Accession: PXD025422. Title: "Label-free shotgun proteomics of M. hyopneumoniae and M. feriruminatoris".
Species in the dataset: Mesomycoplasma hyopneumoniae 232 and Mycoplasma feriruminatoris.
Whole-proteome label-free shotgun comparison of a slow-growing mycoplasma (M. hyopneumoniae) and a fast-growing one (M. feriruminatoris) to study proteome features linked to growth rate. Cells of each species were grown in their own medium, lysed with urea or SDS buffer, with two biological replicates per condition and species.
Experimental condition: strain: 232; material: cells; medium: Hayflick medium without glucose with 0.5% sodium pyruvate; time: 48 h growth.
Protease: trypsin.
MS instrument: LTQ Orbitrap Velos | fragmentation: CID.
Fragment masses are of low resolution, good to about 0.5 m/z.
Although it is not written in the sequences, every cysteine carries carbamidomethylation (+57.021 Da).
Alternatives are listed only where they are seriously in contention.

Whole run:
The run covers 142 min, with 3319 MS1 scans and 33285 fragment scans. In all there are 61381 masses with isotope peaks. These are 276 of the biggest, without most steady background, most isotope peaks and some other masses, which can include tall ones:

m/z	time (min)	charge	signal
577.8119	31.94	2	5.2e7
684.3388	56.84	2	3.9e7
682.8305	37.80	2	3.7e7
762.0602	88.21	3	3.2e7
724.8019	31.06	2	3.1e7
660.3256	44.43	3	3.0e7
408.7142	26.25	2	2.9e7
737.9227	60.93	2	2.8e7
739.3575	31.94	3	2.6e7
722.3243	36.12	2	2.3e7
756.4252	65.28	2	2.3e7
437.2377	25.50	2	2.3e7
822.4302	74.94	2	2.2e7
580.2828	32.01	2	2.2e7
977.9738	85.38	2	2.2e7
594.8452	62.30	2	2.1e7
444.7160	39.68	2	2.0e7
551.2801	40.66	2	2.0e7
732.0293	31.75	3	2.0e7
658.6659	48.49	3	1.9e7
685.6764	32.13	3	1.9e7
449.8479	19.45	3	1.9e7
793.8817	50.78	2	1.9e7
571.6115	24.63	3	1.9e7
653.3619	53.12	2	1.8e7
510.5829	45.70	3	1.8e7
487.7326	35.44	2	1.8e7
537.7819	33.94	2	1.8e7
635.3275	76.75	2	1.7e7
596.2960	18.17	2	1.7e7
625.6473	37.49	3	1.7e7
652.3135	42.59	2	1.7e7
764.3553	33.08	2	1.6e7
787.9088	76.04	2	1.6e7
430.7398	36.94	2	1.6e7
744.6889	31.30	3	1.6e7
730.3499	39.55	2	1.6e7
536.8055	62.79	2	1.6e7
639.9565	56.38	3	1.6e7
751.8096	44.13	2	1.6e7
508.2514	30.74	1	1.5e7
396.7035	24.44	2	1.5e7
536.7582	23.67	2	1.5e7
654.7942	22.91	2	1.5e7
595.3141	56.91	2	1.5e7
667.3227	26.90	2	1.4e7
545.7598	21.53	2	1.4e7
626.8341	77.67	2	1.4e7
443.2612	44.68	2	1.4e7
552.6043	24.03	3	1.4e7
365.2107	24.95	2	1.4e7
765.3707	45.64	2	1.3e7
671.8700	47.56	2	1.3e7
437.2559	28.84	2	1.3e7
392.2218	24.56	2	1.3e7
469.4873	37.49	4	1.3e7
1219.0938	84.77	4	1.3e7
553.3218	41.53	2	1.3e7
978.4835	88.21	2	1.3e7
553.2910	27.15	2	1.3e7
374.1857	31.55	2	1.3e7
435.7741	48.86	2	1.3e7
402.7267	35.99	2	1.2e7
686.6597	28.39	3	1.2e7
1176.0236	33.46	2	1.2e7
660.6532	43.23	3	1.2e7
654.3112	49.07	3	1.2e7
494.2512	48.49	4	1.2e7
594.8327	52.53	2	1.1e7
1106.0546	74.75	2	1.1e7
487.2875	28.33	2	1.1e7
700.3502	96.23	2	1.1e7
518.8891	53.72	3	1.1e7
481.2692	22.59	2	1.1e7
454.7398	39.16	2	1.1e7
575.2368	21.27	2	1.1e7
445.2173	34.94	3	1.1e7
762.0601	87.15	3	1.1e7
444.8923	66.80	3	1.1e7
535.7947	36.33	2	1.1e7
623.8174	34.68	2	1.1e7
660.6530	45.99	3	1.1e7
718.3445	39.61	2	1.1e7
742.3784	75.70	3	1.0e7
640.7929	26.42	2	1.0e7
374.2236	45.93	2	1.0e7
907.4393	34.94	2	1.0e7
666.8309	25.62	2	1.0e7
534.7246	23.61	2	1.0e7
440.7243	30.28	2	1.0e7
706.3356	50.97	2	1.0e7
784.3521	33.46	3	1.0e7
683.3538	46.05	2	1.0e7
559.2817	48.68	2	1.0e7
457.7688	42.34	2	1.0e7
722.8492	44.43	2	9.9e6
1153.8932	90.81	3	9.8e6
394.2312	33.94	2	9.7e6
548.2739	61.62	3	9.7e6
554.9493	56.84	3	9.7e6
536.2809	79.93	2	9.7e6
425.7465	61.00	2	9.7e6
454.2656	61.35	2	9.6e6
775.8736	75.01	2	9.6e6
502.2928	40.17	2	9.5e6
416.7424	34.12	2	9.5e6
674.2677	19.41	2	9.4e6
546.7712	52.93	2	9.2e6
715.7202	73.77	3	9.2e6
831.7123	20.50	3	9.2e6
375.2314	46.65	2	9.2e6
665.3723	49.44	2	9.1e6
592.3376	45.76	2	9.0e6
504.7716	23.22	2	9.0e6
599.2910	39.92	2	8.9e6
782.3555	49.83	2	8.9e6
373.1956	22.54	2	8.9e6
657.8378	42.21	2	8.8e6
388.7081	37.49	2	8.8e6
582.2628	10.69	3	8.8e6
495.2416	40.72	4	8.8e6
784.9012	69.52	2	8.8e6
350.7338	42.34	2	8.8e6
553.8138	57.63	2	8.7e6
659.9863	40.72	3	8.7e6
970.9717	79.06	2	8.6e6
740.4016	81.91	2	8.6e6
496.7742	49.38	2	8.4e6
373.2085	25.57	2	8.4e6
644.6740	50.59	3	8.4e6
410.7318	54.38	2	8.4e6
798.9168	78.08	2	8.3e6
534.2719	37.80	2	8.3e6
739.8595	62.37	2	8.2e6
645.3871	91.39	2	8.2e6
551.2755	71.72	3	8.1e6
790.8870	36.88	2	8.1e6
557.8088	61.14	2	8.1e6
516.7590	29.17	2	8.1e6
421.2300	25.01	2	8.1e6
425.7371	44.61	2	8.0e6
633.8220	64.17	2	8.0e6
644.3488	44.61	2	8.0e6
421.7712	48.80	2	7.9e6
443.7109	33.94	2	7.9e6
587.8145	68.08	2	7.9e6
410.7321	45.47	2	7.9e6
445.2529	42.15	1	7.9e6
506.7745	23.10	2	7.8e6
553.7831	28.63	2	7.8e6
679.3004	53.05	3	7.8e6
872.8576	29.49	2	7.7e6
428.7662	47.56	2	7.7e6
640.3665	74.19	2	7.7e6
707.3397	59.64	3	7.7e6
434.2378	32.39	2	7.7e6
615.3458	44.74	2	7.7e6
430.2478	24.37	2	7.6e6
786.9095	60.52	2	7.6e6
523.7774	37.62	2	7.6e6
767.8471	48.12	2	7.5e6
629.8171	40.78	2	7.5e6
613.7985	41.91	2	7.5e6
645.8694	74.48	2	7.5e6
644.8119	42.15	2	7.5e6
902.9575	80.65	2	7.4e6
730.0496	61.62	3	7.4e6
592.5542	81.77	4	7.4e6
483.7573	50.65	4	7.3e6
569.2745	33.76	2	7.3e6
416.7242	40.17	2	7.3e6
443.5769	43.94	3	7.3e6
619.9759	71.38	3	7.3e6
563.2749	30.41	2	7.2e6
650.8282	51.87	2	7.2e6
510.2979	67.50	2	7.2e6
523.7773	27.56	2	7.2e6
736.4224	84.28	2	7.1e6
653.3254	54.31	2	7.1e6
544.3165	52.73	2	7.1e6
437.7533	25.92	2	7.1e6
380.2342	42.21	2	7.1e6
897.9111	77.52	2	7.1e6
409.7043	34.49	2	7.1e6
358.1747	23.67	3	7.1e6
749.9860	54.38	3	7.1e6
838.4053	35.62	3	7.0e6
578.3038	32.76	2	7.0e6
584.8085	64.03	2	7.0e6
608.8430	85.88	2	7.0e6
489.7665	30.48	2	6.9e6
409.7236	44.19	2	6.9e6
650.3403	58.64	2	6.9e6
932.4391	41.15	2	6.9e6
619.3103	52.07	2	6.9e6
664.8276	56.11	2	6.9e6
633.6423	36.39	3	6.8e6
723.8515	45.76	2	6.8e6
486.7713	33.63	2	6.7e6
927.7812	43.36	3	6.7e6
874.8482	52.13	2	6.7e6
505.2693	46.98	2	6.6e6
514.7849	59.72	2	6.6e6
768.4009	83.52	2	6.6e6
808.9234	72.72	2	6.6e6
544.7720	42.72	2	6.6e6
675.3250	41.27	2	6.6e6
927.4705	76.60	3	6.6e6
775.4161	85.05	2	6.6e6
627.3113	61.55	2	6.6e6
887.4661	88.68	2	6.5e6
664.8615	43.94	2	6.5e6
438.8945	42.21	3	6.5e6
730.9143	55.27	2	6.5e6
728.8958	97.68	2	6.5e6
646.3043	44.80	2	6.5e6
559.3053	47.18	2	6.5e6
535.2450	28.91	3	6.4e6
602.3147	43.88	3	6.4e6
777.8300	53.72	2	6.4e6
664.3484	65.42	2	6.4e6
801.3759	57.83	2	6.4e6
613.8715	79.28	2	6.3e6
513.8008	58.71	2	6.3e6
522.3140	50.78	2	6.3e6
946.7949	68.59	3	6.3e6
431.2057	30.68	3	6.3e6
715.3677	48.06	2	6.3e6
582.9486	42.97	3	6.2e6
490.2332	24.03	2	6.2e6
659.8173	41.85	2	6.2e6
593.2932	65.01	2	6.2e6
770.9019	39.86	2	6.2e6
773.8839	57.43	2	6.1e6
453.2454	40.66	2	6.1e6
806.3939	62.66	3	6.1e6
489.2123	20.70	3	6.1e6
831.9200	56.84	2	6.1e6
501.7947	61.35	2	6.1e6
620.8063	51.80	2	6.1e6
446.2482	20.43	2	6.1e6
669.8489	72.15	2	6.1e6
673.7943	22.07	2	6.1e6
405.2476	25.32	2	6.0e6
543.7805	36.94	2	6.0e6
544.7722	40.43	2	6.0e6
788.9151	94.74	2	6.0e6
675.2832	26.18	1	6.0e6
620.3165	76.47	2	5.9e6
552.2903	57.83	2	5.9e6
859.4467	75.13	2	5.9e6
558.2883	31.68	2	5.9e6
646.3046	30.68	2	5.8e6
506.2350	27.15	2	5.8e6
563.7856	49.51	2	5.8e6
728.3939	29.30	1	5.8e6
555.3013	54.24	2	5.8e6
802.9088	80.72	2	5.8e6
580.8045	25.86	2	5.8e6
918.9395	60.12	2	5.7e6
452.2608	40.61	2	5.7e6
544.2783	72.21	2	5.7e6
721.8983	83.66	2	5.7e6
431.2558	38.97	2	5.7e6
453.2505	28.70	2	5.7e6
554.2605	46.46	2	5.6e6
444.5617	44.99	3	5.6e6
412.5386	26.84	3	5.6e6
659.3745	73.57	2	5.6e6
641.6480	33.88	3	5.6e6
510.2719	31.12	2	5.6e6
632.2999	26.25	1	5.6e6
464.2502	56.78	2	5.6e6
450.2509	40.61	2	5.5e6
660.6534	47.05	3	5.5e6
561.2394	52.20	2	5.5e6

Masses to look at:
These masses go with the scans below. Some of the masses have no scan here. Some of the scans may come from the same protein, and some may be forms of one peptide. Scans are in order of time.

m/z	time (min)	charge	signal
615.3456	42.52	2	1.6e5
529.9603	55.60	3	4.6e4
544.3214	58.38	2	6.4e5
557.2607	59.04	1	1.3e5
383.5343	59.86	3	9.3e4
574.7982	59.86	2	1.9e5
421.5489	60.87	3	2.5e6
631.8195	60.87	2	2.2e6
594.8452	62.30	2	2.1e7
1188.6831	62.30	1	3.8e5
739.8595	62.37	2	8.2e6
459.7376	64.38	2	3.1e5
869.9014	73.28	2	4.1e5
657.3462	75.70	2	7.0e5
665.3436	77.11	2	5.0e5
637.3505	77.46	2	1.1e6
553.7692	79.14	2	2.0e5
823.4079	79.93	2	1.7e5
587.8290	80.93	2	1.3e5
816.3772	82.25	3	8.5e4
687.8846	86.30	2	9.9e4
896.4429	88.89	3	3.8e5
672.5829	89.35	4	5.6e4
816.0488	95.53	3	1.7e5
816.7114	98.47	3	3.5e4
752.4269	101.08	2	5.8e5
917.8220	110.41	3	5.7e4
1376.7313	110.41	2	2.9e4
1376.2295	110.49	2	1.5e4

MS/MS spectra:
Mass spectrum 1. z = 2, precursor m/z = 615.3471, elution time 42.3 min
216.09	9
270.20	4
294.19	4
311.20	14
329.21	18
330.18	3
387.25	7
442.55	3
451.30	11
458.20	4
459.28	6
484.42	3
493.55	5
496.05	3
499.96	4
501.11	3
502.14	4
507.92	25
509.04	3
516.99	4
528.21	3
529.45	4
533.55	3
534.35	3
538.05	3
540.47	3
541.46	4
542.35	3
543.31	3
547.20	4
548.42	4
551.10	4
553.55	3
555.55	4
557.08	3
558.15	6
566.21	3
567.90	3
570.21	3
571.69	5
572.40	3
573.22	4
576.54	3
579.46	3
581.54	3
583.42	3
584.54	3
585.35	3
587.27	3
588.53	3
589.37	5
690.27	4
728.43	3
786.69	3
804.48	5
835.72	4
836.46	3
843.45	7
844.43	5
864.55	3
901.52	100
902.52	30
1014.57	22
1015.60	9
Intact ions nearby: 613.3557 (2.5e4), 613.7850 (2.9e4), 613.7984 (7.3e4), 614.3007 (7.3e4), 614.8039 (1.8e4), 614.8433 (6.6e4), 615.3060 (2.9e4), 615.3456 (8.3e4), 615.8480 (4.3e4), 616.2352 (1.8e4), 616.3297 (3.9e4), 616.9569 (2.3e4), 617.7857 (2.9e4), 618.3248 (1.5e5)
Peaks accounted for: 387.25 (y3); 589.37 (y5); 804.48 (y7); 901.52 (y8); 451.30 (y8++); 1014.57 (y9); 507.92 (y9++); 216.09 (b2); 329.21 (b3); 728.43 (b7); 843.45 (b8); 270.20 (y2-H2O); 311.20 (b3-H2O); 844.43 (b8 iso1); 902.52 (y8 iso1); 1015.60 (y9 iso1)
Rank 1: SKLPNTSDVIR (99%)
From: ribonucleoside-diphosphate reductase (nrdF, Q601P5, Mesomycoplasma hyopneumoniae)

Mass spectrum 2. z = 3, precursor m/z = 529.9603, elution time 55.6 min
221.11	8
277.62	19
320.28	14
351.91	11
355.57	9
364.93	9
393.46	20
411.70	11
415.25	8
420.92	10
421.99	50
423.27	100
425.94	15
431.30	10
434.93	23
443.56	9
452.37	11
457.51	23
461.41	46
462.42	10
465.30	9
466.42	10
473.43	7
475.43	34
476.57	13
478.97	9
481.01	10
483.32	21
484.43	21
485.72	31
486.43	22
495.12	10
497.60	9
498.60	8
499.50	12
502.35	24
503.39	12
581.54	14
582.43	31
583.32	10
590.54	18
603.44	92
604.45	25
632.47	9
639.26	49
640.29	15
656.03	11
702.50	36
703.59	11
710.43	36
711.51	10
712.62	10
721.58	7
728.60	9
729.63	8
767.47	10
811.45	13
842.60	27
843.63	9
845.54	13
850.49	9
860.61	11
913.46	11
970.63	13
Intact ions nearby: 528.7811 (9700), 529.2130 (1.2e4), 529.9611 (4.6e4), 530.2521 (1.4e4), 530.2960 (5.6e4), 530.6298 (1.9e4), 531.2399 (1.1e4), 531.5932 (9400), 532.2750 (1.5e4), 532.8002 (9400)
Peaks accounted for: 502.35 (y4); 603.44 (y5); 702.50 (y6); 351.91 (y6++); 860.61 (y8); 466.42 (y9++); 495.12 (y10++); 728.60 (b8); 364.93 (b8++); 393.46 (b9++); 483.32 (b5-H2O); 582.43 (b6-H2O); 473.43 (a5); 583.32 (b6-H2O iso1); 604.45 (y5 iso1); 703.59 (y6 iso1)
Rank 1: EGGRTVGAGTVTEIIK (90%)
From: Elongation factor Tu (tuf, Q600B6, Mesomycoplasma hyopneumoniae)

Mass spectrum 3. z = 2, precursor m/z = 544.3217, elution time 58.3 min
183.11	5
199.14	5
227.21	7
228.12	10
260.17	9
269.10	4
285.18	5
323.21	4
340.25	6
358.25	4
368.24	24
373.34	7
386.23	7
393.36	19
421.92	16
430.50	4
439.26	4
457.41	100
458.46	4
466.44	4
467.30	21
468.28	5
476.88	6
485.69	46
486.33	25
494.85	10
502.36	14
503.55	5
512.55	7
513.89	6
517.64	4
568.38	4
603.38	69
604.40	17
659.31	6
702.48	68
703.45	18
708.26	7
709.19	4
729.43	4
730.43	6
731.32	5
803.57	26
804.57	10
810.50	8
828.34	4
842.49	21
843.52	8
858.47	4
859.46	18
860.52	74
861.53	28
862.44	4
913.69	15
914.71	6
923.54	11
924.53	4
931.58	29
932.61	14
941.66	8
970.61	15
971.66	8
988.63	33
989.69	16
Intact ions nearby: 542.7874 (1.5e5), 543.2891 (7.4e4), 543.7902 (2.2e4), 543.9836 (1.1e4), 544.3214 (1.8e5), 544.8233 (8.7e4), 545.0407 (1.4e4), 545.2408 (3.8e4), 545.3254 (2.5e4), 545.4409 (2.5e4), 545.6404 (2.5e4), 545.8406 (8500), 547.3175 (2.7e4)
Relative to scan 2, the neutral mass is about 500.23 Da lighter. The peaks in common include scan 2's y4, y5, y6, y8, y9++ and y10++. Shifted by that mass: that scan's b8 to 228.12 (b3 here).
Peaks accounted for: 260.17 (y2); 373.34 (y3); 502.36 (y4); 603.38 (y5); 702.48 (y6); 803.57 (y7); 860.52 (y8); 931.58 (y9); 466.44 (y9++); 988.63 (y10); 494.85 (y10++); 228.12 (b3); 285.18 (b4); 386.23 (b5); 828.34 (b9); 941.66 (b10); 393.36 (y7-H2O++); 842.49 (y8-H2O); 421.92 (y8-H2O++); 457.41 (y9-H2O++); 970.61 (y10-H2O); 368.24 (b5-H2O); 467.30 (b6-H2O); 568.38 (b7-H2O); 810.50 (b9-H2O); 923.54 (b10-H2O); 358.25 (a5); 468.28 (b6-H2O iso1); 503.55 (y4 iso1); 604.40 (y5 iso1); 703.45 (y6 iso1); 804.57 (y7 iso1); 861.53 (y8 iso1); 924.53 (b10-H2O iso1); 932.61 (y9 iso1); 989.69 (y10 iso1)
Rank 1: VGAGTVTEIIK (99%)
From: Elongation factor Tu (tuf, Q600B6, Mesomycoplasma hyopneumoniae)

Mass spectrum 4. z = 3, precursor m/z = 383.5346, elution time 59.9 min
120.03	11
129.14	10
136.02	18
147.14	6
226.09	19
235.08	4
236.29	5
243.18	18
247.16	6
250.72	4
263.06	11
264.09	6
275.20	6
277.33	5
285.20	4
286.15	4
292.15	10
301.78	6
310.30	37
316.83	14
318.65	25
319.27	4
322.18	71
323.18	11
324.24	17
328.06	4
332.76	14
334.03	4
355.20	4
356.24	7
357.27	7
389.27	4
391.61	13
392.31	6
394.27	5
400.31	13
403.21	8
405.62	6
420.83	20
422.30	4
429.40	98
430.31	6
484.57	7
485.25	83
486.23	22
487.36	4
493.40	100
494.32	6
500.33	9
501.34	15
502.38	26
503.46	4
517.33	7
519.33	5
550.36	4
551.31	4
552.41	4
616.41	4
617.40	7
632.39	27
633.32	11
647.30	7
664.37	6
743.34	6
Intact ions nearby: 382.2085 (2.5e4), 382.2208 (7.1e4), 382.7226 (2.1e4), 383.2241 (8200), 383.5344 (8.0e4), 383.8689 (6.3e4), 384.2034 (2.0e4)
Peaks accounted for: 322.18 (y2); 485.25 (y3); 243.18 (y3++); 632.39 (y4); 316.83 (y4++); 429.40 (y6++); 493.40 (y7++); 292.15 (b2); 389.27 (b3); 517.33 (b4); 664.37 (b5); 332.76 (b5++); 120.03 (imm. F); 136.02 (imm. Y); 486.23 (y3 iso1); 633.32 (y4 iso1)
Rank 1: YKPQFYFR (99%)
From: Elongation factor Tu (tuf, Q600B6, Mesomycoplasma hyopneumoniae)

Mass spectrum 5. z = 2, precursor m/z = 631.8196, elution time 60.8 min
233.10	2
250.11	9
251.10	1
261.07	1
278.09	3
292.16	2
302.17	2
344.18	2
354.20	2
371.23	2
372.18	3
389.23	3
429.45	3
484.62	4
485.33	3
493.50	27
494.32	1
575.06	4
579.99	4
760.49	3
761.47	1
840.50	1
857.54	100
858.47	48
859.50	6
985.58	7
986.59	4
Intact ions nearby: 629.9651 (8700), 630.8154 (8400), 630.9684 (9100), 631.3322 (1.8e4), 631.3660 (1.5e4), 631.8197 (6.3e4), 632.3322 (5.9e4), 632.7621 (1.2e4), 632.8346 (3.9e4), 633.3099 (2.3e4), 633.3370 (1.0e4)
Peaks accounted for: 857.54 (y6); 429.45 (y6++); 985.58 (y7); 493.50 (y7++); 575.06 (y8++); 278.09 (b2); 840.50 (y6-NH3); 389.23 (b3-NH3); 250.11 (a2); 858.47 (y6 iso1); 986.59 (y7 iso1)
Rank 1: NYKPQFYFR (99%)
From: Elongation factor Tu (tuf, Q600B6, Mesomycoplasma hyopneumoniae)

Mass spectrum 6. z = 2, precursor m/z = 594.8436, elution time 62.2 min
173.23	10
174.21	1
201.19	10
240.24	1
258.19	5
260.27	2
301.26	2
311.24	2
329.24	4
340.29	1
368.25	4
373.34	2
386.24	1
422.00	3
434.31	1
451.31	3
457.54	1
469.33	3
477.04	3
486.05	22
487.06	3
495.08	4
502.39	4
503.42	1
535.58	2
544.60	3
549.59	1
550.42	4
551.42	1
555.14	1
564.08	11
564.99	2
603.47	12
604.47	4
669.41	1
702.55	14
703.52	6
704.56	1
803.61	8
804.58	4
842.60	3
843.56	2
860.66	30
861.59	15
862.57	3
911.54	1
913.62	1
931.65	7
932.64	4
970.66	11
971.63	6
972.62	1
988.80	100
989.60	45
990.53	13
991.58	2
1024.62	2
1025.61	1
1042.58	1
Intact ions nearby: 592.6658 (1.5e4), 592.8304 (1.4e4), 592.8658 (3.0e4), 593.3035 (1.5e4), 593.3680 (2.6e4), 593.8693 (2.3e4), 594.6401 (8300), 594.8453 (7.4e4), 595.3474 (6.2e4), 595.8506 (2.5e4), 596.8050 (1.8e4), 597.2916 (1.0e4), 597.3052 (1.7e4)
Compared with scan 3, the neutral mass is about 101.04 Da heavier. Recurring here: that scan's y4, y5, y6, y7, y8, y9, y10 and y10++. Shifted by that mass: that scan's b3 to 329.24 (b4 here).
Peaks accounted for: 260.27 (y2); 373.34 (y3); 502.39 (y4); 603.47 (y5); 702.55 (y6); 803.61 (y7); 860.66 (y8); 931.65 (y9); 988.80 (y10); 495.08 (y10++); 544.60 (y11++); 201.19 (b2); 258.19 (b3); 329.24 (b4); 842.60 (y8-H2O); 970.66 (y10-H2O); 486.05 (y10-H2O++); 368.25 (b5-H2O); 469.33 (b6-H2O); 173.23 (a2); 301.26 (a4); 503.42 (y4 iso1); 604.47 (y5 iso1); 703.52 (y6 iso1); 804.58 (y7 iso1); 861.59 (y8 iso1); 932.64 (y9 iso1); 989.60 (y10 iso1)
Rank 1: TVGAGTVTEIIK (99%)
From: Elongation factor Tu (tuf, Q600B6, Mesomycoplasma hyopneumoniae)

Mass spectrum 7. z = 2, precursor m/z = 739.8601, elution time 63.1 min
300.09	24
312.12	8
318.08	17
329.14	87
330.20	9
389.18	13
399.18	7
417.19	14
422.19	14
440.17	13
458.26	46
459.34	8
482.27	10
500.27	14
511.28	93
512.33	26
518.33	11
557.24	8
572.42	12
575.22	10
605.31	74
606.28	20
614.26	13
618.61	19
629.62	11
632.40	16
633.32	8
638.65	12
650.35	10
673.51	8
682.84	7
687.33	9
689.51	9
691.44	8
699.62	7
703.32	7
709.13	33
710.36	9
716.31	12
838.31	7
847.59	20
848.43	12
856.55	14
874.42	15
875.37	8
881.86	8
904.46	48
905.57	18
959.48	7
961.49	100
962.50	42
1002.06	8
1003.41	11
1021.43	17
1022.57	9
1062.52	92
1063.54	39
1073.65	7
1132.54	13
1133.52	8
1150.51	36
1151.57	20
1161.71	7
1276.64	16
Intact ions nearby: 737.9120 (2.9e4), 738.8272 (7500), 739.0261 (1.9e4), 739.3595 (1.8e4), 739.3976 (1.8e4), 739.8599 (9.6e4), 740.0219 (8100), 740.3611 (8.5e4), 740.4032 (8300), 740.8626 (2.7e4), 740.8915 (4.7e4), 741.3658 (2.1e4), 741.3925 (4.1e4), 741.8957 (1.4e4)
Peaks accounted for: 329.14 (y3); 458.26 (y4); 605.31 (y5); 847.59 (y7); 904.46 (y8); 961.49 (y9); 1062.52 (y10); 1161.71 (y11); 1276.64 (y12); 689.51 (y13++); 318.08 (b3); 417.19 (b4); 518.33 (b5); 575.22 (b6); 632.40 (b7); 874.42 (b9); 1021.43 (b10); 1150.51 (b11); 312.12 (y3-NH3); 716.31 (y6-H2O); 300.09 (b3-H2O); 399.18 (b4-H2O); 500.27 (b5-H2O); 557.24 (b6-H2O); 614.26 (b7-H2O); 1003.41 (b10-H2O); 1132.54 (b11-H2O); 389.18 (a4); 459.34 (y4 iso1); 606.28 (y5 iso1); 633.32 (b7 iso1); 848.43 (y7 iso1); 875.37 (b9 iso1); 905.57 (y8 iso1); 962.50 (y9 iso1); 1022.57 (b10 iso1); 1063.54 (y10 iso1); 1133.52 (b11-H2O iso1); 1151.57 (b11 iso1)
Rank 1: TTDVTGGIEFEPGR (99%)
From: Elongation factor Tu (tuf, Q600B6, Mesomycoplasma hyopneumoniae)

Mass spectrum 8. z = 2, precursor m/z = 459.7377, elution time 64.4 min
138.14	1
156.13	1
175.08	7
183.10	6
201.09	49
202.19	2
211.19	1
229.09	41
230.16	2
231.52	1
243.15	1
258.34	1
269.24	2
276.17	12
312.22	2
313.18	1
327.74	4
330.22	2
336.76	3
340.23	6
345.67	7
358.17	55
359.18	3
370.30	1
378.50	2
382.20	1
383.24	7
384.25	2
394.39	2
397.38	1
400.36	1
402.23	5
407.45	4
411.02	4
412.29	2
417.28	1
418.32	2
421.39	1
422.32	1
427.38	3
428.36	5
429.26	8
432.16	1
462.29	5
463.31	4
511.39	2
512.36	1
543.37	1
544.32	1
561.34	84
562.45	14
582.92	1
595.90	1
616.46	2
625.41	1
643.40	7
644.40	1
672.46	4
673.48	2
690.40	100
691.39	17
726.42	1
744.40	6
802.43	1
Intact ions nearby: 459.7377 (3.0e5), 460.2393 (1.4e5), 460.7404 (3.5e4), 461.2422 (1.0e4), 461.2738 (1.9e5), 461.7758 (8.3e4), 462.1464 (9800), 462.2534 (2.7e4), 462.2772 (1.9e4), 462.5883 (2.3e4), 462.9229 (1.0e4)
Peaks accounted for: 175.08 (y1); 276.17 (y2); 462.29 (y3); 561.34 (y4); 690.40 (y5); 345.67 (y5++); 402.23 (y6++); 229.09 (b2); 358.17 (b3); 643.40 (b5); 744.40 (b6); 672.46 (y5-H2O); 340.23 (b3-H2O); 201.09 (a2); 429.26 (a4); 359.18 (b3 iso1); 562.45 (y4 iso1); 644.40 (b5 iso1); 673.48 (y5-H2O iso1); 691.39 (y5 iso1)
Rank 1: DLEVWTR (99%)
From: ribonucleoside-diphosphate reductase (nrdF, Q601P5, Mesomycoplasma hyopneumoniae)

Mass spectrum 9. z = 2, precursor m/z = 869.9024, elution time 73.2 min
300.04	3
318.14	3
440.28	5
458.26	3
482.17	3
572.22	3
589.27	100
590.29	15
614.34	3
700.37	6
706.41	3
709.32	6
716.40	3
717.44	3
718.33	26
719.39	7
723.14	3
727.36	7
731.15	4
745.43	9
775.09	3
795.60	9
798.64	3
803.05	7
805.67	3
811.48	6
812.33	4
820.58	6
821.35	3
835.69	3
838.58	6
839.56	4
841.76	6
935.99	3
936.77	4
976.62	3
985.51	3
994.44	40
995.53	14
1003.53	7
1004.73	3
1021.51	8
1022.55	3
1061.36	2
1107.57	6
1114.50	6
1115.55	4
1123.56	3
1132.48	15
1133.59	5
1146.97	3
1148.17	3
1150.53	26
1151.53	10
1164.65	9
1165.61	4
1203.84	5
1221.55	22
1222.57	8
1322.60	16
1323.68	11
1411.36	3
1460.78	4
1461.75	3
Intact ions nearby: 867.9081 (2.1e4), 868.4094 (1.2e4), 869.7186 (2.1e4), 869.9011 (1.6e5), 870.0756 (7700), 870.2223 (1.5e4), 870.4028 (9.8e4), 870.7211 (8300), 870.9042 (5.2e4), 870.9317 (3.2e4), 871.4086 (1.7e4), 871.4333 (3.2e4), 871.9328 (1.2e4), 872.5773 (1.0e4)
Compared with scan 7, the neutral mass is about 260.08 Da heavier. Recurring here: that scan's b3, b10 and b11. Moved by the same mass: scan 7's y3 to 589.27 (y5 here), y4 to 718.33 (y6 here), y7 to 1107.57 (y9 here), y8 to 1164.65 (y10 here), y9 to 1221.55 (y11 here).
Peaks accounted for: 589.27 (y5); 718.33 (y6); 994.44 (y8); 1107.57 (y9); 1164.65 (y10); 1221.55 (y11); 1322.60 (y12); 318.14 (b3); 745.43 (b8); 1021.51 (b10); 1150.53 (b11); 1460.78 (b14); 795.60 (b15++); 572.22 (y5-NH3); 700.37 (y6-H2O); 300.04 (b3-H2O); 614.34 (b7-H2O); 727.36 (b8-H2O); 1003.53 (b10-H2O); 1132.48 (b11-H2O); 590.29 (y5 iso1); 719.39 (y6 iso1); 995.53 (y8 iso1); 1004.73 (b10-H2O iso1); 1022.55 (b10 iso1); 1133.59 (b11-H2O iso1); 1151.53 (b11 iso1); 1165.61 (y10 iso1); 1222.57 (y11 iso1); 1323.68 (y12 iso1); 1461.75 (b14 iso1)
Rank 1: TTDVTGGIEFEPGREM (99%)
From: Elongation factor Tu (tuf, Q600B6, Mesomycoplasma hyopneumoniae)

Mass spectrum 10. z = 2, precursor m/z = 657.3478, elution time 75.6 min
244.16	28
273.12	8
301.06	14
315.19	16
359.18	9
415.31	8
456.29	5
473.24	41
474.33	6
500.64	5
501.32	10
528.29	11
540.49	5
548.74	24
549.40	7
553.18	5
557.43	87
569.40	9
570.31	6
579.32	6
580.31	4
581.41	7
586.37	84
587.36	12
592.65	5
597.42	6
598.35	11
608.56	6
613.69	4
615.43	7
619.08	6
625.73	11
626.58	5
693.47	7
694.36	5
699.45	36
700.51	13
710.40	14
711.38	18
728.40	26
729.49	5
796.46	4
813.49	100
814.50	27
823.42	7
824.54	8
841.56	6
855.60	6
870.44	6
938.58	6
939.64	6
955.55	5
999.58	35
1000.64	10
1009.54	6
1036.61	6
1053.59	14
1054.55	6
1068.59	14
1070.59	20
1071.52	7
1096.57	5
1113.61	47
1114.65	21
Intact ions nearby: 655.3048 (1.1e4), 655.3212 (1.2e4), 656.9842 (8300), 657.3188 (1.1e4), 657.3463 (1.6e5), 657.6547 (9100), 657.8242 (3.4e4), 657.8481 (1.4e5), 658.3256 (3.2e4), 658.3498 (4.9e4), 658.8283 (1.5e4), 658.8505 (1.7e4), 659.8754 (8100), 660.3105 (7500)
Peaks accounted for: 244.16 (y2); 359.18 (y3); 473.24 (y4); 586.37 (y5); 699.45 (y6); 813.49 (y7); 999.58 (y8); 1113.61 (y9); 557.43 (y9++); 315.19 (b3); 501.32 (b4); 615.43 (b5); 728.40 (b6); 841.56 (b7); 955.55 (b8); 1070.59 (b9); 456.29 (y4-NH3); 569.40 (y5-NH3); 796.46 (y7-NH3); 1096.57 (y9-NH3); 597.42 (b5-H2O); 598.35 (b5-NH3); 710.40 (b6-H2O); 711.38 (b6-NH3); 823.42 (b7-H2O); 824.54 (b7-NH3); 938.58 (b8-NH3); 1053.59 (b9-NH3); 474.33 (y4 iso1); 587.36 (y5 iso1); 700.51 (y6 iso1); 729.49 (b6 iso1); 814.50 (y7 iso1); 1000.64 (y8 iso1); 1054.55 (b9-NH3 iso1); 1071.52 (b9 iso1); 1114.65 (y9 iso1)
Rank 1: SINWNIINDPK (99%)
From: ribonucleoside-diphosphate reductase (nrdF, Q601P5, Mesomycoplasma hyopneumoniae)

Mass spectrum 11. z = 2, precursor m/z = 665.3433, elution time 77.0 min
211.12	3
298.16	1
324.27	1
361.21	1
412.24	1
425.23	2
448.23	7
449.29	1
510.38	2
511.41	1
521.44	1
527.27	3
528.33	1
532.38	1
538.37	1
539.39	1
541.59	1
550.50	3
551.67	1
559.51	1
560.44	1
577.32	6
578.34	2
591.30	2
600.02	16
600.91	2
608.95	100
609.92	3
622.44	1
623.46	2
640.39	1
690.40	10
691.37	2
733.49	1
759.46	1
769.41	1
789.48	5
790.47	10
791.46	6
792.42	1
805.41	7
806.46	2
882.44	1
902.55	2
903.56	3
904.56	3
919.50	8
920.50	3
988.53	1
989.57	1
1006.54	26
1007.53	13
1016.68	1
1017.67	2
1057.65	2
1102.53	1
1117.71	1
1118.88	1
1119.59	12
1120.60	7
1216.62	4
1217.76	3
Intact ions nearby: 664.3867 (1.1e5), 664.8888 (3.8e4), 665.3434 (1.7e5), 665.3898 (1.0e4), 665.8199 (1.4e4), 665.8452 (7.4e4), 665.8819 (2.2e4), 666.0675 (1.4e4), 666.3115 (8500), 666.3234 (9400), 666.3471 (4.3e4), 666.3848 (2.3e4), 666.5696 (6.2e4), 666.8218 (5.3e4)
Peaks accounted for: 448.23 (y3); 577.32 (y4); 690.40 (y5); 805.41 (y6); 919.50 (y7); 1006.54 (y8); 1119.59 (y9); 1216.62 (y10); 608.95 (y10++); 211.12 (b2); 600.02 (y10-H2O++); 449.29 (y3 iso1); 578.34 (y4 iso1); 691.37 (y5 iso1); 806.46 (y6 iso1); 920.50 (y7 iso1); 1007.53 (y8 iso1); 1120.60 (y9 iso1); 1217.76 (y10 iso1)
Rank 1: IPLSNDLESWR (99%)
From: ribonucleoside-diphosphate reductase (nrdF, Q601P5, Mesomycoplasma hyopneumoniae)

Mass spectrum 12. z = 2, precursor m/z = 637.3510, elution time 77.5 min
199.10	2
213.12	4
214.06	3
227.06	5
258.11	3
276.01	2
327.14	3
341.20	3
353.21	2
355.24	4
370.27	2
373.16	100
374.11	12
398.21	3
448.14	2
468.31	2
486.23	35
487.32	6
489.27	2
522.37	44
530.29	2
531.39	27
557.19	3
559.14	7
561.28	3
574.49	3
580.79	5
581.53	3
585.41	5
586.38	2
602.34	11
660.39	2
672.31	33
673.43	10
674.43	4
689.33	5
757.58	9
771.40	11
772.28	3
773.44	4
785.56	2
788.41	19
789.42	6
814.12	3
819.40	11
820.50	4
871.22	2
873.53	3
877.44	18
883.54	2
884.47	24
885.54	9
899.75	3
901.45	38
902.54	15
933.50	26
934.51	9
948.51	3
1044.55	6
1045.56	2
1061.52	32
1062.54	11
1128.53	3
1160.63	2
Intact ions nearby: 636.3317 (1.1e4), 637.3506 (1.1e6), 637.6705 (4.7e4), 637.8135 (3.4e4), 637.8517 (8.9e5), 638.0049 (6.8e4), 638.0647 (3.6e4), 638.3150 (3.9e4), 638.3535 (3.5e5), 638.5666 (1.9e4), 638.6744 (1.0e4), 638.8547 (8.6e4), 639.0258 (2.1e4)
Peaks accounted for: 276.01 (y2); 373.16 (y3); 486.23 (y4); 672.31 (y5); 819.40 (y6); 933.50 (y7); 1061.52 (y8); 531.39 (y8++); 1160.63 (y9); 580.79 (y9++); 213.12 (b2); 341.20 (b3); 602.34 (b5); 788.41 (b6); 901.45 (b7); 258.11 (y2-H2O); 355.24 (y3-H2O); 468.31 (y4-H2O); 1044.55 (y8-NH3); 522.37 (y8-H2O++); 585.41 (b5-NH3); 771.40 (b6-NH3); 883.54 (b7-H2O); 884.47 (b7-NH3); 873.53 (a7); 374.11 (y3 iso1); 487.32 (y4 iso1); 586.38 (b5-NH3 iso1); 673.43 (y5 iso1); 772.28 (b6-NH3 iso1); 789.42 (b6 iso1); 820.50 (y6 iso1); 885.54 (b7-NH3 iso1); 902.54 (b7 iso1); 934.51 (y7 iso1); 1045.56 (y8-NH3 iso1); 1062.54 (y8 iso1)
Rank 1: IVQNFWIPEK (99%)
From: ribonucleoside-diphosphate reductase (nrdF, Q601P5, Mesomycoplasma hyopneumoniae)

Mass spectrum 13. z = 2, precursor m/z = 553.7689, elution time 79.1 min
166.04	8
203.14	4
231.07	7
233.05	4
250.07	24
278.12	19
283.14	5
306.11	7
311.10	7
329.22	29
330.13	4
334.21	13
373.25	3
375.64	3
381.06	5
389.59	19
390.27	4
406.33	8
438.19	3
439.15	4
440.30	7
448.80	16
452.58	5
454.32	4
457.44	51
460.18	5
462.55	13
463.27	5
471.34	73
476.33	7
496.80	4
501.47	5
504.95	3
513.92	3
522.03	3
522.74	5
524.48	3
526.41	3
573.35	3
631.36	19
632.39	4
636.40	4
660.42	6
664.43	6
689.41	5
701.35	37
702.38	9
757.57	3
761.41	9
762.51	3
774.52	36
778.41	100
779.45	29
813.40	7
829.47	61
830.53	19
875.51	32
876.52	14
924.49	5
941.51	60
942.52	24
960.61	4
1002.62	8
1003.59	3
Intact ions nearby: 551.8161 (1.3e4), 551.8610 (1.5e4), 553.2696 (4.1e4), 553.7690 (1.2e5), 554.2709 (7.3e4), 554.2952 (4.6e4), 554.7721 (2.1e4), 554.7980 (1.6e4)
Compared with scan 5, the neutral mass is about 156.10 Da lighter. Shared peaks include scan 5's b2. Moved by the same mass, divided by the ion's charge: that scan's y6 to 701.35 (y5 here), y7 to 829.47 (y6 here), y8++ to 496.80 (y7++ here).
Peaks accounted for: 166.04 (y1); 329.22 (y2); 476.33 (y3); 701.35 (y5); 829.47 (y6); 496.80 (y7++); 278.12 (b2); 406.33 (b3); 631.36 (b5); 778.41 (b6); 941.51 (b7); 471.34 (b7++); 311.10 (y2-H2O); 761.41 (b6-NH3); 924.49 (b7-NH3); 250.07 (a2); 632.39 (b5 iso1); 702.38 (y5 iso1); 762.51 (b6-NH3 iso1); 779.45 (b6 iso1); 830.53 (y6 iso1); 942.52 (b7 iso1)
Rank 1: NYKPQFYF (99%)
From: Elongation factor Tu (tuf, Q600B6, Mesomycoplasma hyopneumoniae)

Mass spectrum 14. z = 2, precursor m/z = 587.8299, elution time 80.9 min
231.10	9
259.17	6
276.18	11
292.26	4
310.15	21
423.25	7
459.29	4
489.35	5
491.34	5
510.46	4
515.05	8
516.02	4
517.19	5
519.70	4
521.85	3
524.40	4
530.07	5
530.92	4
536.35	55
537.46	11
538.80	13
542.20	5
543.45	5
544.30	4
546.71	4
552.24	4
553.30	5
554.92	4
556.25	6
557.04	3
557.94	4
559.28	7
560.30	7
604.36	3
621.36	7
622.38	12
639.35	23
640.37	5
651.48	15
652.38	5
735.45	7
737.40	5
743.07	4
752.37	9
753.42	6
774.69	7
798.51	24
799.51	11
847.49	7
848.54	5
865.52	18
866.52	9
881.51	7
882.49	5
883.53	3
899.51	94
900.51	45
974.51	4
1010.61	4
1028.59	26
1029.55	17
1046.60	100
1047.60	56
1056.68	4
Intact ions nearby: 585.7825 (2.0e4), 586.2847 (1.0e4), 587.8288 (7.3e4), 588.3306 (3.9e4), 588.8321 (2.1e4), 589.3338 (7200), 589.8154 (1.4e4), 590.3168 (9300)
Peaks accounted for: 310.15 (y2); 423.25 (y3); 536.35 (y4); 651.48 (y5); 798.51 (y6); 899.51 (y7); 1046.60 (y8); 276.18 (b2); 524.40 (b4); 639.35 (b5); 752.37 (b6); 865.52 (b7); 1028.59 (b8); 292.26 (y2-H2O); 881.51 (y7-H2O); 259.17 (b2-NH3); 621.36 (b5-H2O); 622.38 (b5-NH3); 735.45 (b6-NH3); 847.49 (b7-H2O); 1010.61 (b8-H2O); 537.46 (y4 iso1); 640.37 (b5 iso1); 652.38 (y5 iso1); 753.42 (b6 iso1); 799.51 (y6 iso1); 866.52 (b7 iso1); 900.51 (y7 iso1); 1047.60 (y8 iso1)
Rank 1: KFTFDLLYK (99%)
From: ribonucleoside-diphosphate reductase (nrdF, Q601P5, Mesomycoplasma hyopneumoniae)

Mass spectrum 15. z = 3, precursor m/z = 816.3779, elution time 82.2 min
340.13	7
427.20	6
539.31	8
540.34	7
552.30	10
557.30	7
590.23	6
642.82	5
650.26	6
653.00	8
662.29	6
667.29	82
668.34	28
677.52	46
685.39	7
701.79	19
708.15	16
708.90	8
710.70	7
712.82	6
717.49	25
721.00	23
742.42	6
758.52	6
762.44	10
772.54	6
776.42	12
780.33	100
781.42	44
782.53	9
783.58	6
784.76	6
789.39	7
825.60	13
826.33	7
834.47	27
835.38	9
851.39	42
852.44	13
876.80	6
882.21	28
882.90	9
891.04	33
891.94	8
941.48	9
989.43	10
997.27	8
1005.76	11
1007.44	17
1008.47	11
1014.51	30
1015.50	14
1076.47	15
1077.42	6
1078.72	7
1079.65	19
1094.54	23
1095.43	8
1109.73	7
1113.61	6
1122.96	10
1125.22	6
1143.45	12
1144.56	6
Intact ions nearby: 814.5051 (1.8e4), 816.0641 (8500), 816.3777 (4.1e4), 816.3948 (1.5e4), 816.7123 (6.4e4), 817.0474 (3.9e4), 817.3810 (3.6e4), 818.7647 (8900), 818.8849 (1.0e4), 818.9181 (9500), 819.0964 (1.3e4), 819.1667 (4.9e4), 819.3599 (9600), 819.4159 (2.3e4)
Peaks accounted for: 552.30 (y5); 667.29 (y6); 780.33 (y7); 851.39 (y8); 1014.51 (y9); 1143.45 (y10); 677.52 (y12++); 721.00 (y13++); 1109.73 (y19++); 1007.44 (b8); 1094.54 (b9); 653.00 (b11++); 717.49 (b12++); 834.47 (b14++); 891.04 (b15++); 1005.76 (b17++); 1122.96 (b19++); 650.26 (y6-NH3); 989.43 (b8-H2O); 1076.47 (b9-H2O); 1113.61 (b19-H2O++); 668.34 (y6 iso1); 781.42 (y7 iso1); 852.44 (y8 iso1); 1008.47 (b8 iso1); 1015.50 (y9 iso1); 1095.43 (b9 iso1); 1144.56 (y10 iso1)
Rank 1: NDYYHQSVSPLEYALN[Deamidated]NFSGK (80%) or NDYYHQSVSPLEYALNN[Deamidated]FSGK (20%)
The fragments leave the site open.
From: ribonucleoside-diphosphate reductase (nrdF, Q601P5, Mesomycoplasma hyopneumoniae)

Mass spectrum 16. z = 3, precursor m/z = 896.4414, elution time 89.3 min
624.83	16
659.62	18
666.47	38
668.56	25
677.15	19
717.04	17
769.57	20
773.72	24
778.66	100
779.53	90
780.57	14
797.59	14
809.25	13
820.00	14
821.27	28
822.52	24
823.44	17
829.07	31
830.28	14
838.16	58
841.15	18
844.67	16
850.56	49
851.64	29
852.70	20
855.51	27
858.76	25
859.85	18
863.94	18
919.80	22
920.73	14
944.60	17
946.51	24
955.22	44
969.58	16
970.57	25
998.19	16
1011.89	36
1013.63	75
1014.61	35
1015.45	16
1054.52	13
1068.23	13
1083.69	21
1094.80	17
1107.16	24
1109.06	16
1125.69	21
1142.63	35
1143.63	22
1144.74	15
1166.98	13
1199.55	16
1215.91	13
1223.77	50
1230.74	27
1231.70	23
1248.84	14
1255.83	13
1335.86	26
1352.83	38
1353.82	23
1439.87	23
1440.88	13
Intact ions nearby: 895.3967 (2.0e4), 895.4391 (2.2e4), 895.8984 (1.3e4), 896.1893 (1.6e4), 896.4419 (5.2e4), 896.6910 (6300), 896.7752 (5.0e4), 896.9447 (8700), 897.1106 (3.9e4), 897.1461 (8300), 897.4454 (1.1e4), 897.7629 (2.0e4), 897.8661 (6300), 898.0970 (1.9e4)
Peaks accounted for: 666.47 (y6); 779.53 (y7); 850.56 (y8); 1013.63 (y9); 1142.63 (y10); 1255.83 (y11); 1352.83 (y12); 677.15 (y12++); 1439.87 (y13); 1109.06 (y19++); 1166.98 (y20++); 1223.77 (y21++); 797.59 (b6); 1248.84 (b10); 717.04 (b12++); 773.72 (b13++); 838.16 (b14++); 919.80 (b15++); 955.22 (b16++); 1011.89 (b17++); 1230.74 (b10-H2O); 659.62 (b11-H2O++); 829.07 (b21+++ or b14-H2O++); 1125.69 (b19++ or y10-NH3); 780.57 (y7 iso1); 851.64 (y8 iso1); 1014.61 (y9 iso1); 1143.63 (y10 iso1); 1353.82 (y12 iso1); 1440.88 (y13 iso1)
Rank 1: IKNDYYHQSVSPLEYALNNFSGK (99%)
From: ribonucleoside-diphosphate reductase (nrdF, Q601P5, Mesomycoplasma hyopneumoniae)

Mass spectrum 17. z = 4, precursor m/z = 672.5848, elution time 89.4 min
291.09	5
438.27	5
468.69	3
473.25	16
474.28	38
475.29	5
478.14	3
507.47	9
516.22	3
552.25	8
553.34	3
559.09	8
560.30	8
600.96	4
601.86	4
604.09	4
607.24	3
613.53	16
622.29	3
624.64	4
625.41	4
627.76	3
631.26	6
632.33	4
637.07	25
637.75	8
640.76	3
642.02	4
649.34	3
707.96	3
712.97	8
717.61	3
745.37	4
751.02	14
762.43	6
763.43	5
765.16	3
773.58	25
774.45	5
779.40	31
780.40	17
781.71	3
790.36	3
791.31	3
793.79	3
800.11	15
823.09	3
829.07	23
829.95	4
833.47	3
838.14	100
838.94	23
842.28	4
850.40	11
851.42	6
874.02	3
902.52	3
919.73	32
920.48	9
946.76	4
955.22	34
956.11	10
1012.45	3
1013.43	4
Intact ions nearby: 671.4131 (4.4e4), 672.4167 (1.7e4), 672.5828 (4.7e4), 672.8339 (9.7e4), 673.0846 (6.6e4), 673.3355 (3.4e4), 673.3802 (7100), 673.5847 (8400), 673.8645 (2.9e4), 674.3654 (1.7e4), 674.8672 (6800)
Same neutral mass as scan 16, in a different charge state and at about the same time. Shared peaks include scan 16's b13++, b14++, b15++, b16++, y7, y8 and y9.
Peaks accounted for: 291.09 (y3); 438.27 (y4); 552.25 (y5); 779.40 (y7); 850.40 (y8); 1013.43 (y9); 507.47 (y9++); 773.58 (b13++); 838.14 (b14++); 919.73 (b15++); 613.53 (b15+++); 955.22 (b16++); 637.07 (b16+++); 751.02 (b19+++); 800.11 (b20+++); 829.07 (b14-H2O++ or b21+++); 553.34 (y5 iso1); 780.40 (y7 iso1); 851.42 (y8 iso1)
Rank 1: IKNDYYHQSVSPLEYALNNFSGK (99%)
From: ribonucleoside-diphosphate reductase (nrdF, Q601P5, Mesomycoplasma hyopneumoniae)

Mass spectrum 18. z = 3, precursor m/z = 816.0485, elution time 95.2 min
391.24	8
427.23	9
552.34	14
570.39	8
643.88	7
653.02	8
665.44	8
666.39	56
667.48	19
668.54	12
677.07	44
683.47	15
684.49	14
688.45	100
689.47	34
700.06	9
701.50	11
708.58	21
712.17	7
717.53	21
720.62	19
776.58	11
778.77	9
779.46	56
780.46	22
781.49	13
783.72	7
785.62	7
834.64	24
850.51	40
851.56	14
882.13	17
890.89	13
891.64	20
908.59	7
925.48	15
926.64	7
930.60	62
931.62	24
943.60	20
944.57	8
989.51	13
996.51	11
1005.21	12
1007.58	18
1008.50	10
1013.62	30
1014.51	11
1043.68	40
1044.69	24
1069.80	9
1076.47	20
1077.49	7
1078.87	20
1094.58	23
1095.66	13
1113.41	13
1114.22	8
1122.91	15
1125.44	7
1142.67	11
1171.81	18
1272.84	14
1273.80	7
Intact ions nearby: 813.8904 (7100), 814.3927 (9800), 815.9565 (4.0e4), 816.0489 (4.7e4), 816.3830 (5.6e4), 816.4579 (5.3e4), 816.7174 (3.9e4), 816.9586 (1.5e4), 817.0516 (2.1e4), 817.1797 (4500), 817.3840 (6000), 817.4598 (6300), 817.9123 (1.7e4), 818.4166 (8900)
Relative to scan 16, this peptide measures about 241.18 Da lighter. The peaks in common include that scan's y6, y7, y8, y9, y10 and y12++. Shifted by that mass, divided by the ion's charge: that scan's b10 to 1007.58 (b8 here), b13++ to 653.02 (b11++ here), b14++ to 717.53 (b12++ here), b16++ to 834.64 (b14++ here), b17++ to 890.89 (b15++ here).
Peaks accounted for: 552.34 (y5); 666.39 (y6); 779.46 (y7); 850.51 (y8); 1013.62 (y9); 1142.67 (y10); 677.07 (y12++); 720.62 (y13++); 908.59 (b7); 1007.58 (b8); 1094.58 (b9); 653.02 (b11++); 717.53 (b12++); 834.64 (b14++); 890.89 (b15++); 1005.21 (b17++); 1078.87 (b18++); 989.51 (b8-H2O); 1076.47 (b9-H2O); 643.88 (b11-H2O++); 708.58 (b12-H2O++); 882.13 (b15-H2O++); 1069.80 (b18-H2O++); 667.48 (y6 iso1); 780.46 (y7 iso1); 851.56 (y8 iso1); 1008.50 (b8 iso1); 1014.51 (y9 iso1); 1095.66 (b9 iso1)
Rank 1: NDYYHQSVSPLEYALNNFSGK (99%)
From: ribonucleoside-diphosphate reductase (nrdF, Q601P5, Mesomycoplasma hyopneumoniae)

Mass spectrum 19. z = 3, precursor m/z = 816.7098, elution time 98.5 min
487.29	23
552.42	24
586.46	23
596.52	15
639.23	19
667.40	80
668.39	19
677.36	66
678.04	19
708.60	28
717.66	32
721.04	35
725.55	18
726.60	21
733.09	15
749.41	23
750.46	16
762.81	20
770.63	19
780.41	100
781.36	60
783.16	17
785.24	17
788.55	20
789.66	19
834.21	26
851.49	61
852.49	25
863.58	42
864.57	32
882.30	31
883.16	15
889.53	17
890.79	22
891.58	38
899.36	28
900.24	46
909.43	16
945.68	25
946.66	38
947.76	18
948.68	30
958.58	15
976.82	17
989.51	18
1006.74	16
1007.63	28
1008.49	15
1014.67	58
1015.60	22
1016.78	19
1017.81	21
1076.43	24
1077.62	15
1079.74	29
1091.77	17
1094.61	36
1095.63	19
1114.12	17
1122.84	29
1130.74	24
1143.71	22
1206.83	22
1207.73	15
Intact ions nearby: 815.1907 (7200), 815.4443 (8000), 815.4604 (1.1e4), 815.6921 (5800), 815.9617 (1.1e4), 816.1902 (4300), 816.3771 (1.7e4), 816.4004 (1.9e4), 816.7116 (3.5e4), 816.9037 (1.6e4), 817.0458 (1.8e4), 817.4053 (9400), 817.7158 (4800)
Peaks accounted for: 552.42 (y5); 667.40 (y6); 780.41 (y7); 851.49 (y8); 1014.67 (y9); 1143.71 (y10); 677.36 (y12++); 721.04 (y13++); 770.63 (y14++); 946.66 (y17++); 1007.63 (b8); 1094.61 (b9); 596.52 (b10++); 717.66 (b12++); 948.68 (b16++); 1122.84 (b19++); 989.51 (b8-H2O); 668.39 (y6 iso1); 781.36 (y7 iso1); 852.49 (y8 iso1); 1008.49 (b8 iso1); 1015.60 (y9 iso1); 1095.63 (b9 iso1)
Rank 1: NDYYHQSVSPLEYALN[Deamidated]NFSGK at M+1 (70%) or N[Deamidated]DYYHQSVSPLEYALN[Deamidated]NFSGK (10%)
Deamidation and a 13C precursor both add about 1 Da.
From: ribonucleoside-diphosphate reductase (nrdF, Q601P5, Mesomycoplasma hyopneumoniae), if the peptide is right

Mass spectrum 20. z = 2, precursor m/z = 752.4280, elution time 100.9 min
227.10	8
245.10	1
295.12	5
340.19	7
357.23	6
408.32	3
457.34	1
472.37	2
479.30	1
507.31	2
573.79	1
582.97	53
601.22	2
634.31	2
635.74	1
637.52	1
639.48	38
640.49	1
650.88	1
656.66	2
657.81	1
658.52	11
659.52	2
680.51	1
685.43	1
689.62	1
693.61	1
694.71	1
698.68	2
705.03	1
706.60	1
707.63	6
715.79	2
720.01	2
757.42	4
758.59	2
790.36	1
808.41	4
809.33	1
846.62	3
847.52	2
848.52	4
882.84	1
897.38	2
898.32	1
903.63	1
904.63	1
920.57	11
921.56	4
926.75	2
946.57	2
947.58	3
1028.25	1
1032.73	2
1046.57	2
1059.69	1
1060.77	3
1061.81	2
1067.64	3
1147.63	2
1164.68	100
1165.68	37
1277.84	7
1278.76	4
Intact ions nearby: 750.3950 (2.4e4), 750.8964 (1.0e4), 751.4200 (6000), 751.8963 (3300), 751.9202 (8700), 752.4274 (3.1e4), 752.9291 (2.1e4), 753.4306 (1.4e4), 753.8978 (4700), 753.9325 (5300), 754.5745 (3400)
Peaks accounted for: 357.23 (y3); 472.37 (y4); 601.22 (y5); 658.52 (y6); 757.42 (y7); 920.57 (y8); 1067.64 (y9); 1164.68 (y10); 582.97 (y10++); 1277.84 (y11); 639.48 (y11++); 227.10 (b2); 846.62 (b7); 659.52 (y6 iso1); 758.59 (y7 iso1); 921.56 (y8 iso1); 1165.68 (y10 iso1); 1278.76 (y11 iso1)
Rank 1: ILIPFYVGEDPLK (99%)
From: ribonucleoside-diphosphate reductase (nrdF, Q601P5, Mesomycoplasma hyopneumoniae)

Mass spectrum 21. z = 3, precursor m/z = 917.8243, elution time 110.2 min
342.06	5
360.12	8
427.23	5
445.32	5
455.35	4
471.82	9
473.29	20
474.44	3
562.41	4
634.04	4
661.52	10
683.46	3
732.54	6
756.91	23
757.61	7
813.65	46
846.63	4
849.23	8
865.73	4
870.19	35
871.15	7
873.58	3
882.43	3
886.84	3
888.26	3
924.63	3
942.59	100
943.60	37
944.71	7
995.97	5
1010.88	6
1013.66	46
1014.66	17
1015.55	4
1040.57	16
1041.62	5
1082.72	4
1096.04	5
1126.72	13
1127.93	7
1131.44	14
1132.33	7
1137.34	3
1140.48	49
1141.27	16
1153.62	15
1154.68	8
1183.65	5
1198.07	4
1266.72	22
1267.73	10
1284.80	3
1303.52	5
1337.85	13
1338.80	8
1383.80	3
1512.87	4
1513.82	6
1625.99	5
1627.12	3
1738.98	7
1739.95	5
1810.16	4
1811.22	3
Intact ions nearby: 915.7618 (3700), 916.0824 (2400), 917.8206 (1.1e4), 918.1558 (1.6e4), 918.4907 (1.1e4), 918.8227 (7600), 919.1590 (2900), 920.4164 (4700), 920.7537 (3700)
Peaks accounted for: 562.41 (y5); 661.52 (y6); 732.54 (y7); 942.59 (y9); 471.82 (y9++); 1013.66 (y10); 1126.72 (y11); 1140.48 (y22++); 360.12 (b3); 473.29 (b4); 1183.65 (b11); 1284.80 (b12); 1383.80 (b13); 1512.87 (b14); 756.91 (b14++); 1625.99 (b15); 813.65 (b15++); 1738.98 (b16); 870.19 (b16++); 924.63 (y9-H2O); 1082.72 (y21-H2O++); 1131.44 (y22-H2O++); 455.35 (b4-H2O); 1266.72 (b12-H2O); 683.46 (b13-H2O++); 445.32 (a4); 474.44 (b4 iso1); 943.60 (y9 iso1); 1014.66 (y10 iso1); 1267.73 (b12-H2O iso1); 1627.12 (b15 iso1); 1739.95 (b16 iso1)
Rank 1: EMVIPGDNVDLTVELIAPIAVEQGTK (90%)
From: Elongation factor Tu (tuf, Q600B6, Mesomycoplasma hyopneumoniae)

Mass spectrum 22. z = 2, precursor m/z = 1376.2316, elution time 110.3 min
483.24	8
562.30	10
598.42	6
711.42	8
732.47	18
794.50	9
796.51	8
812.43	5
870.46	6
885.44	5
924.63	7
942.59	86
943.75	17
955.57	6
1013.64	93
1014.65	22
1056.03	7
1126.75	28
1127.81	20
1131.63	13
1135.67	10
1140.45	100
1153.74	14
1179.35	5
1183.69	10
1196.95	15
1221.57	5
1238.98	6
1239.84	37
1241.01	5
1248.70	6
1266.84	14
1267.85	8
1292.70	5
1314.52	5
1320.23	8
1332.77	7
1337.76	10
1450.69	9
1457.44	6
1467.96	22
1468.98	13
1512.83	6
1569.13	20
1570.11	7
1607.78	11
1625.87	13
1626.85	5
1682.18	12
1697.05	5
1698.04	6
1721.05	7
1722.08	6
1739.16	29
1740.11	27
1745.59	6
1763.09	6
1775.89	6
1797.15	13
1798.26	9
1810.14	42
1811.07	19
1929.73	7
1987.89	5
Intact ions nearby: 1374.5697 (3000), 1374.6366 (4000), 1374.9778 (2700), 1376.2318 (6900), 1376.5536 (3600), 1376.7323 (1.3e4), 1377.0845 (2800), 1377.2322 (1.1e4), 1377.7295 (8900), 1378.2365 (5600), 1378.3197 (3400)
The same neutral mass as scan 21, at another charge and at about the same time. Shared peaks include scan 21's b15, b16, y5, y7, y9, y10, y11 and y22++.
Peaks accounted for: 562.30 (y5); 732.47 (y7); 942.59 (y9); 1013.64 (y10); 1126.75 (y11); 1239.84 (y12); 1467.96 (y14); 1569.13 (y15); 1682.18 (y16); 1797.15 (y17); 1140.45 (y22++); 1196.95 (y23++); 955.57 (b9); 1183.69 (b11); 1512.83 (b14); 1625.87 (b15); 1739.16 (b16); 1810.14 (b17); 924.63 (y9-H2O); 1266.84 (b12-H2O); 1721.05 (b16-H2O); 943.75 (y9 iso1); 1014.65 (y10 iso1); 1127.81 (y11 iso1); 1241.01 (y12 iso1); 1267.85 (b12-H2O iso1); 1468.98 (y14 iso1); 1570.11 (y15 iso1); 1626.85 (b15 iso1); 1740.11 (b16 iso1); 1798.26 (y17 iso1); 1811.07 (b17 iso1)
Rank 1: EMVIPGDNVDLTVELIAPIAVEQGTK (90%)
From: Elongation factor Tu (tuf, Q600B6, Mesomycoplasma hyopneumoniae)

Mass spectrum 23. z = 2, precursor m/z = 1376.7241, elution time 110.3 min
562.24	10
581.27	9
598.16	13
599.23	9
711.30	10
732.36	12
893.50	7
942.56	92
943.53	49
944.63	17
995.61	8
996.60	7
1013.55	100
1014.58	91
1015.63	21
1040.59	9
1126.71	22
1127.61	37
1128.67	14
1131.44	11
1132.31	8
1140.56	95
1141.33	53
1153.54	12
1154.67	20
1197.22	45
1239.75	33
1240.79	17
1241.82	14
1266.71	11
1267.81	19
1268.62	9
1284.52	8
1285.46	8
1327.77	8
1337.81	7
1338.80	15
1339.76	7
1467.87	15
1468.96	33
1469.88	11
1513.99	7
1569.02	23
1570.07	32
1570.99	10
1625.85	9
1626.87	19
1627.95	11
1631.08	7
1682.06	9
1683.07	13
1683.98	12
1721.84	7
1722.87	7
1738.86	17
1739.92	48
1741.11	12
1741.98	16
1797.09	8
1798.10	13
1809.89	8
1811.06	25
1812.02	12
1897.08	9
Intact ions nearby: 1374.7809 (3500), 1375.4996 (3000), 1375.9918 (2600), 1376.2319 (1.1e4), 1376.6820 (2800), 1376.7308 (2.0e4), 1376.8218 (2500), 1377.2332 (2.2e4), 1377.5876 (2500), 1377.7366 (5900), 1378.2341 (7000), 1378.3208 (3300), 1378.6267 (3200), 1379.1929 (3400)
Compared with scan 21, the neutral mass is about 0.98 Da heavier. Shared peaks include that scan's y5, y7, y9, y10, y11 and y22++.
Peaks accounted for: 562.24 (y5); 732.36 (y7); 942.56 (y9); 1013.55 (y10); 1126.71 (y11); 1239.75 (y12); 1467.87 (y14); 1569.02 (y15); 1682.06 (y16); 1797.09 (y17); 1140.56 (y22++); 1197.22 (y23++); 1626.87 (b15); 1739.92 (b16); 1811.06 (b17); 995.61 (y10-H2O); 1721.84 (b16-H2O); 943.53 (y9 iso1); 1240.79 (y12 iso1); 1627.95 (b15 iso1); 1741.11 (b16 iso1); 1812.02 (b17 iso1)
Rank 1: EMVIPGDN[Deamidated]VDLTVELIAPIAVEQGTK (55%)
From: Elongation factor Tu (tuf, Q600B6, Mesomycoplasma hyopneumoniae), if the peptide is right

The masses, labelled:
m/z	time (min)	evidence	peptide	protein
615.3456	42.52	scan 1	SKLPNTSDVIR	nrdF
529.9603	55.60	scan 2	EGGRTVGAGTVTEIIK	tuf
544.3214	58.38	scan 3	VGAGTVTEIIK	tuf
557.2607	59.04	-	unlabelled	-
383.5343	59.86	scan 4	YKPQFYFR	tuf
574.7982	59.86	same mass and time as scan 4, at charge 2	YKPQFYFR	tuf
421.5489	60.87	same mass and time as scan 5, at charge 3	NYKPQFYFR	tuf
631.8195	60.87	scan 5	NYKPQFYFR	tuf
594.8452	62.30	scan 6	TVGAGTVTEIIK	tuf
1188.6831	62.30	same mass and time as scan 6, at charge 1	TVGAGTVTEIIK	tuf
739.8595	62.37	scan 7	TTDVTGGIEFEPGR	tuf
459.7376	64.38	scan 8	DLEVWTR	nrdF
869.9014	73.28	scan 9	TTDVTGGIEFEPGREM	tuf
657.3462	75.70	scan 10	SINWNIINDPK	nrdF
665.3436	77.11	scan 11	IPLSNDLESWR	nrdF
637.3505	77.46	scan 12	IVQNFWIPEK	nrdF
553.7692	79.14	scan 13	NYKPQFYF	tuf
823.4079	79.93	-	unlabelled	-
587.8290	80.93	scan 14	KFTFDLLYK	nrdF
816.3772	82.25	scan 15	NDYYHQSVSPLEYALN[Deamidated]NFSGK (site uncertain)	nrdF
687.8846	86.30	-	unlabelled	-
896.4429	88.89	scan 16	IKNDYYHQSVSPLEYALNNFSGK	nrdF
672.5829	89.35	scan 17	IKNDYYHQSVSPLEYALNNFSGK	nrdF
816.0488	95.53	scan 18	NDYYHQSVSPLEYALNNFSGK	nrdF
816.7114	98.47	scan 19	NDYYHQSVSPLEYALN[Deamidated]NFSGK at M+1 (uncertain)	nrdF, if the peptide is right
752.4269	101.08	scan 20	ILIPFYVGEDPLK	nrdF
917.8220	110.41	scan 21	EMVIPGDNVDLTVELIAPIAVEQGTK	tuf
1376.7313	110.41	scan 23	EMVIPGDN[Deamidated]VDLTVELIAPIAVEQGTK (uncertain)	tuf, if the peptide is right
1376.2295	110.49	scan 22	EMVIPGDNVDLTVELIAPIAVEQGTK	tuf

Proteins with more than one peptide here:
- Scans 1, 8, 10, 11, 12, 14, 15, 16, 17, 18 and 20: 9 peptides of ribonucleoside-diphosphate reductase (nrdF, Q601P5, Mesomycoplasma hyopneumoniae). These scans cover residues 17-39, 42-80, 171-183, 210-220 and 254-262 of its 353 residues. Scan 19 may belong here too.
- Scans 2, 3, 4, 5, 6, 7, 9, 13, 21 and 22: 9 peptides of Elongation factor Tu (tuf, Q600B6, Mesomycoplasma hyopneumoniae). These scans cover residues 334-382 and 387-402 of its 402 residues. Scan 23 may belong here too.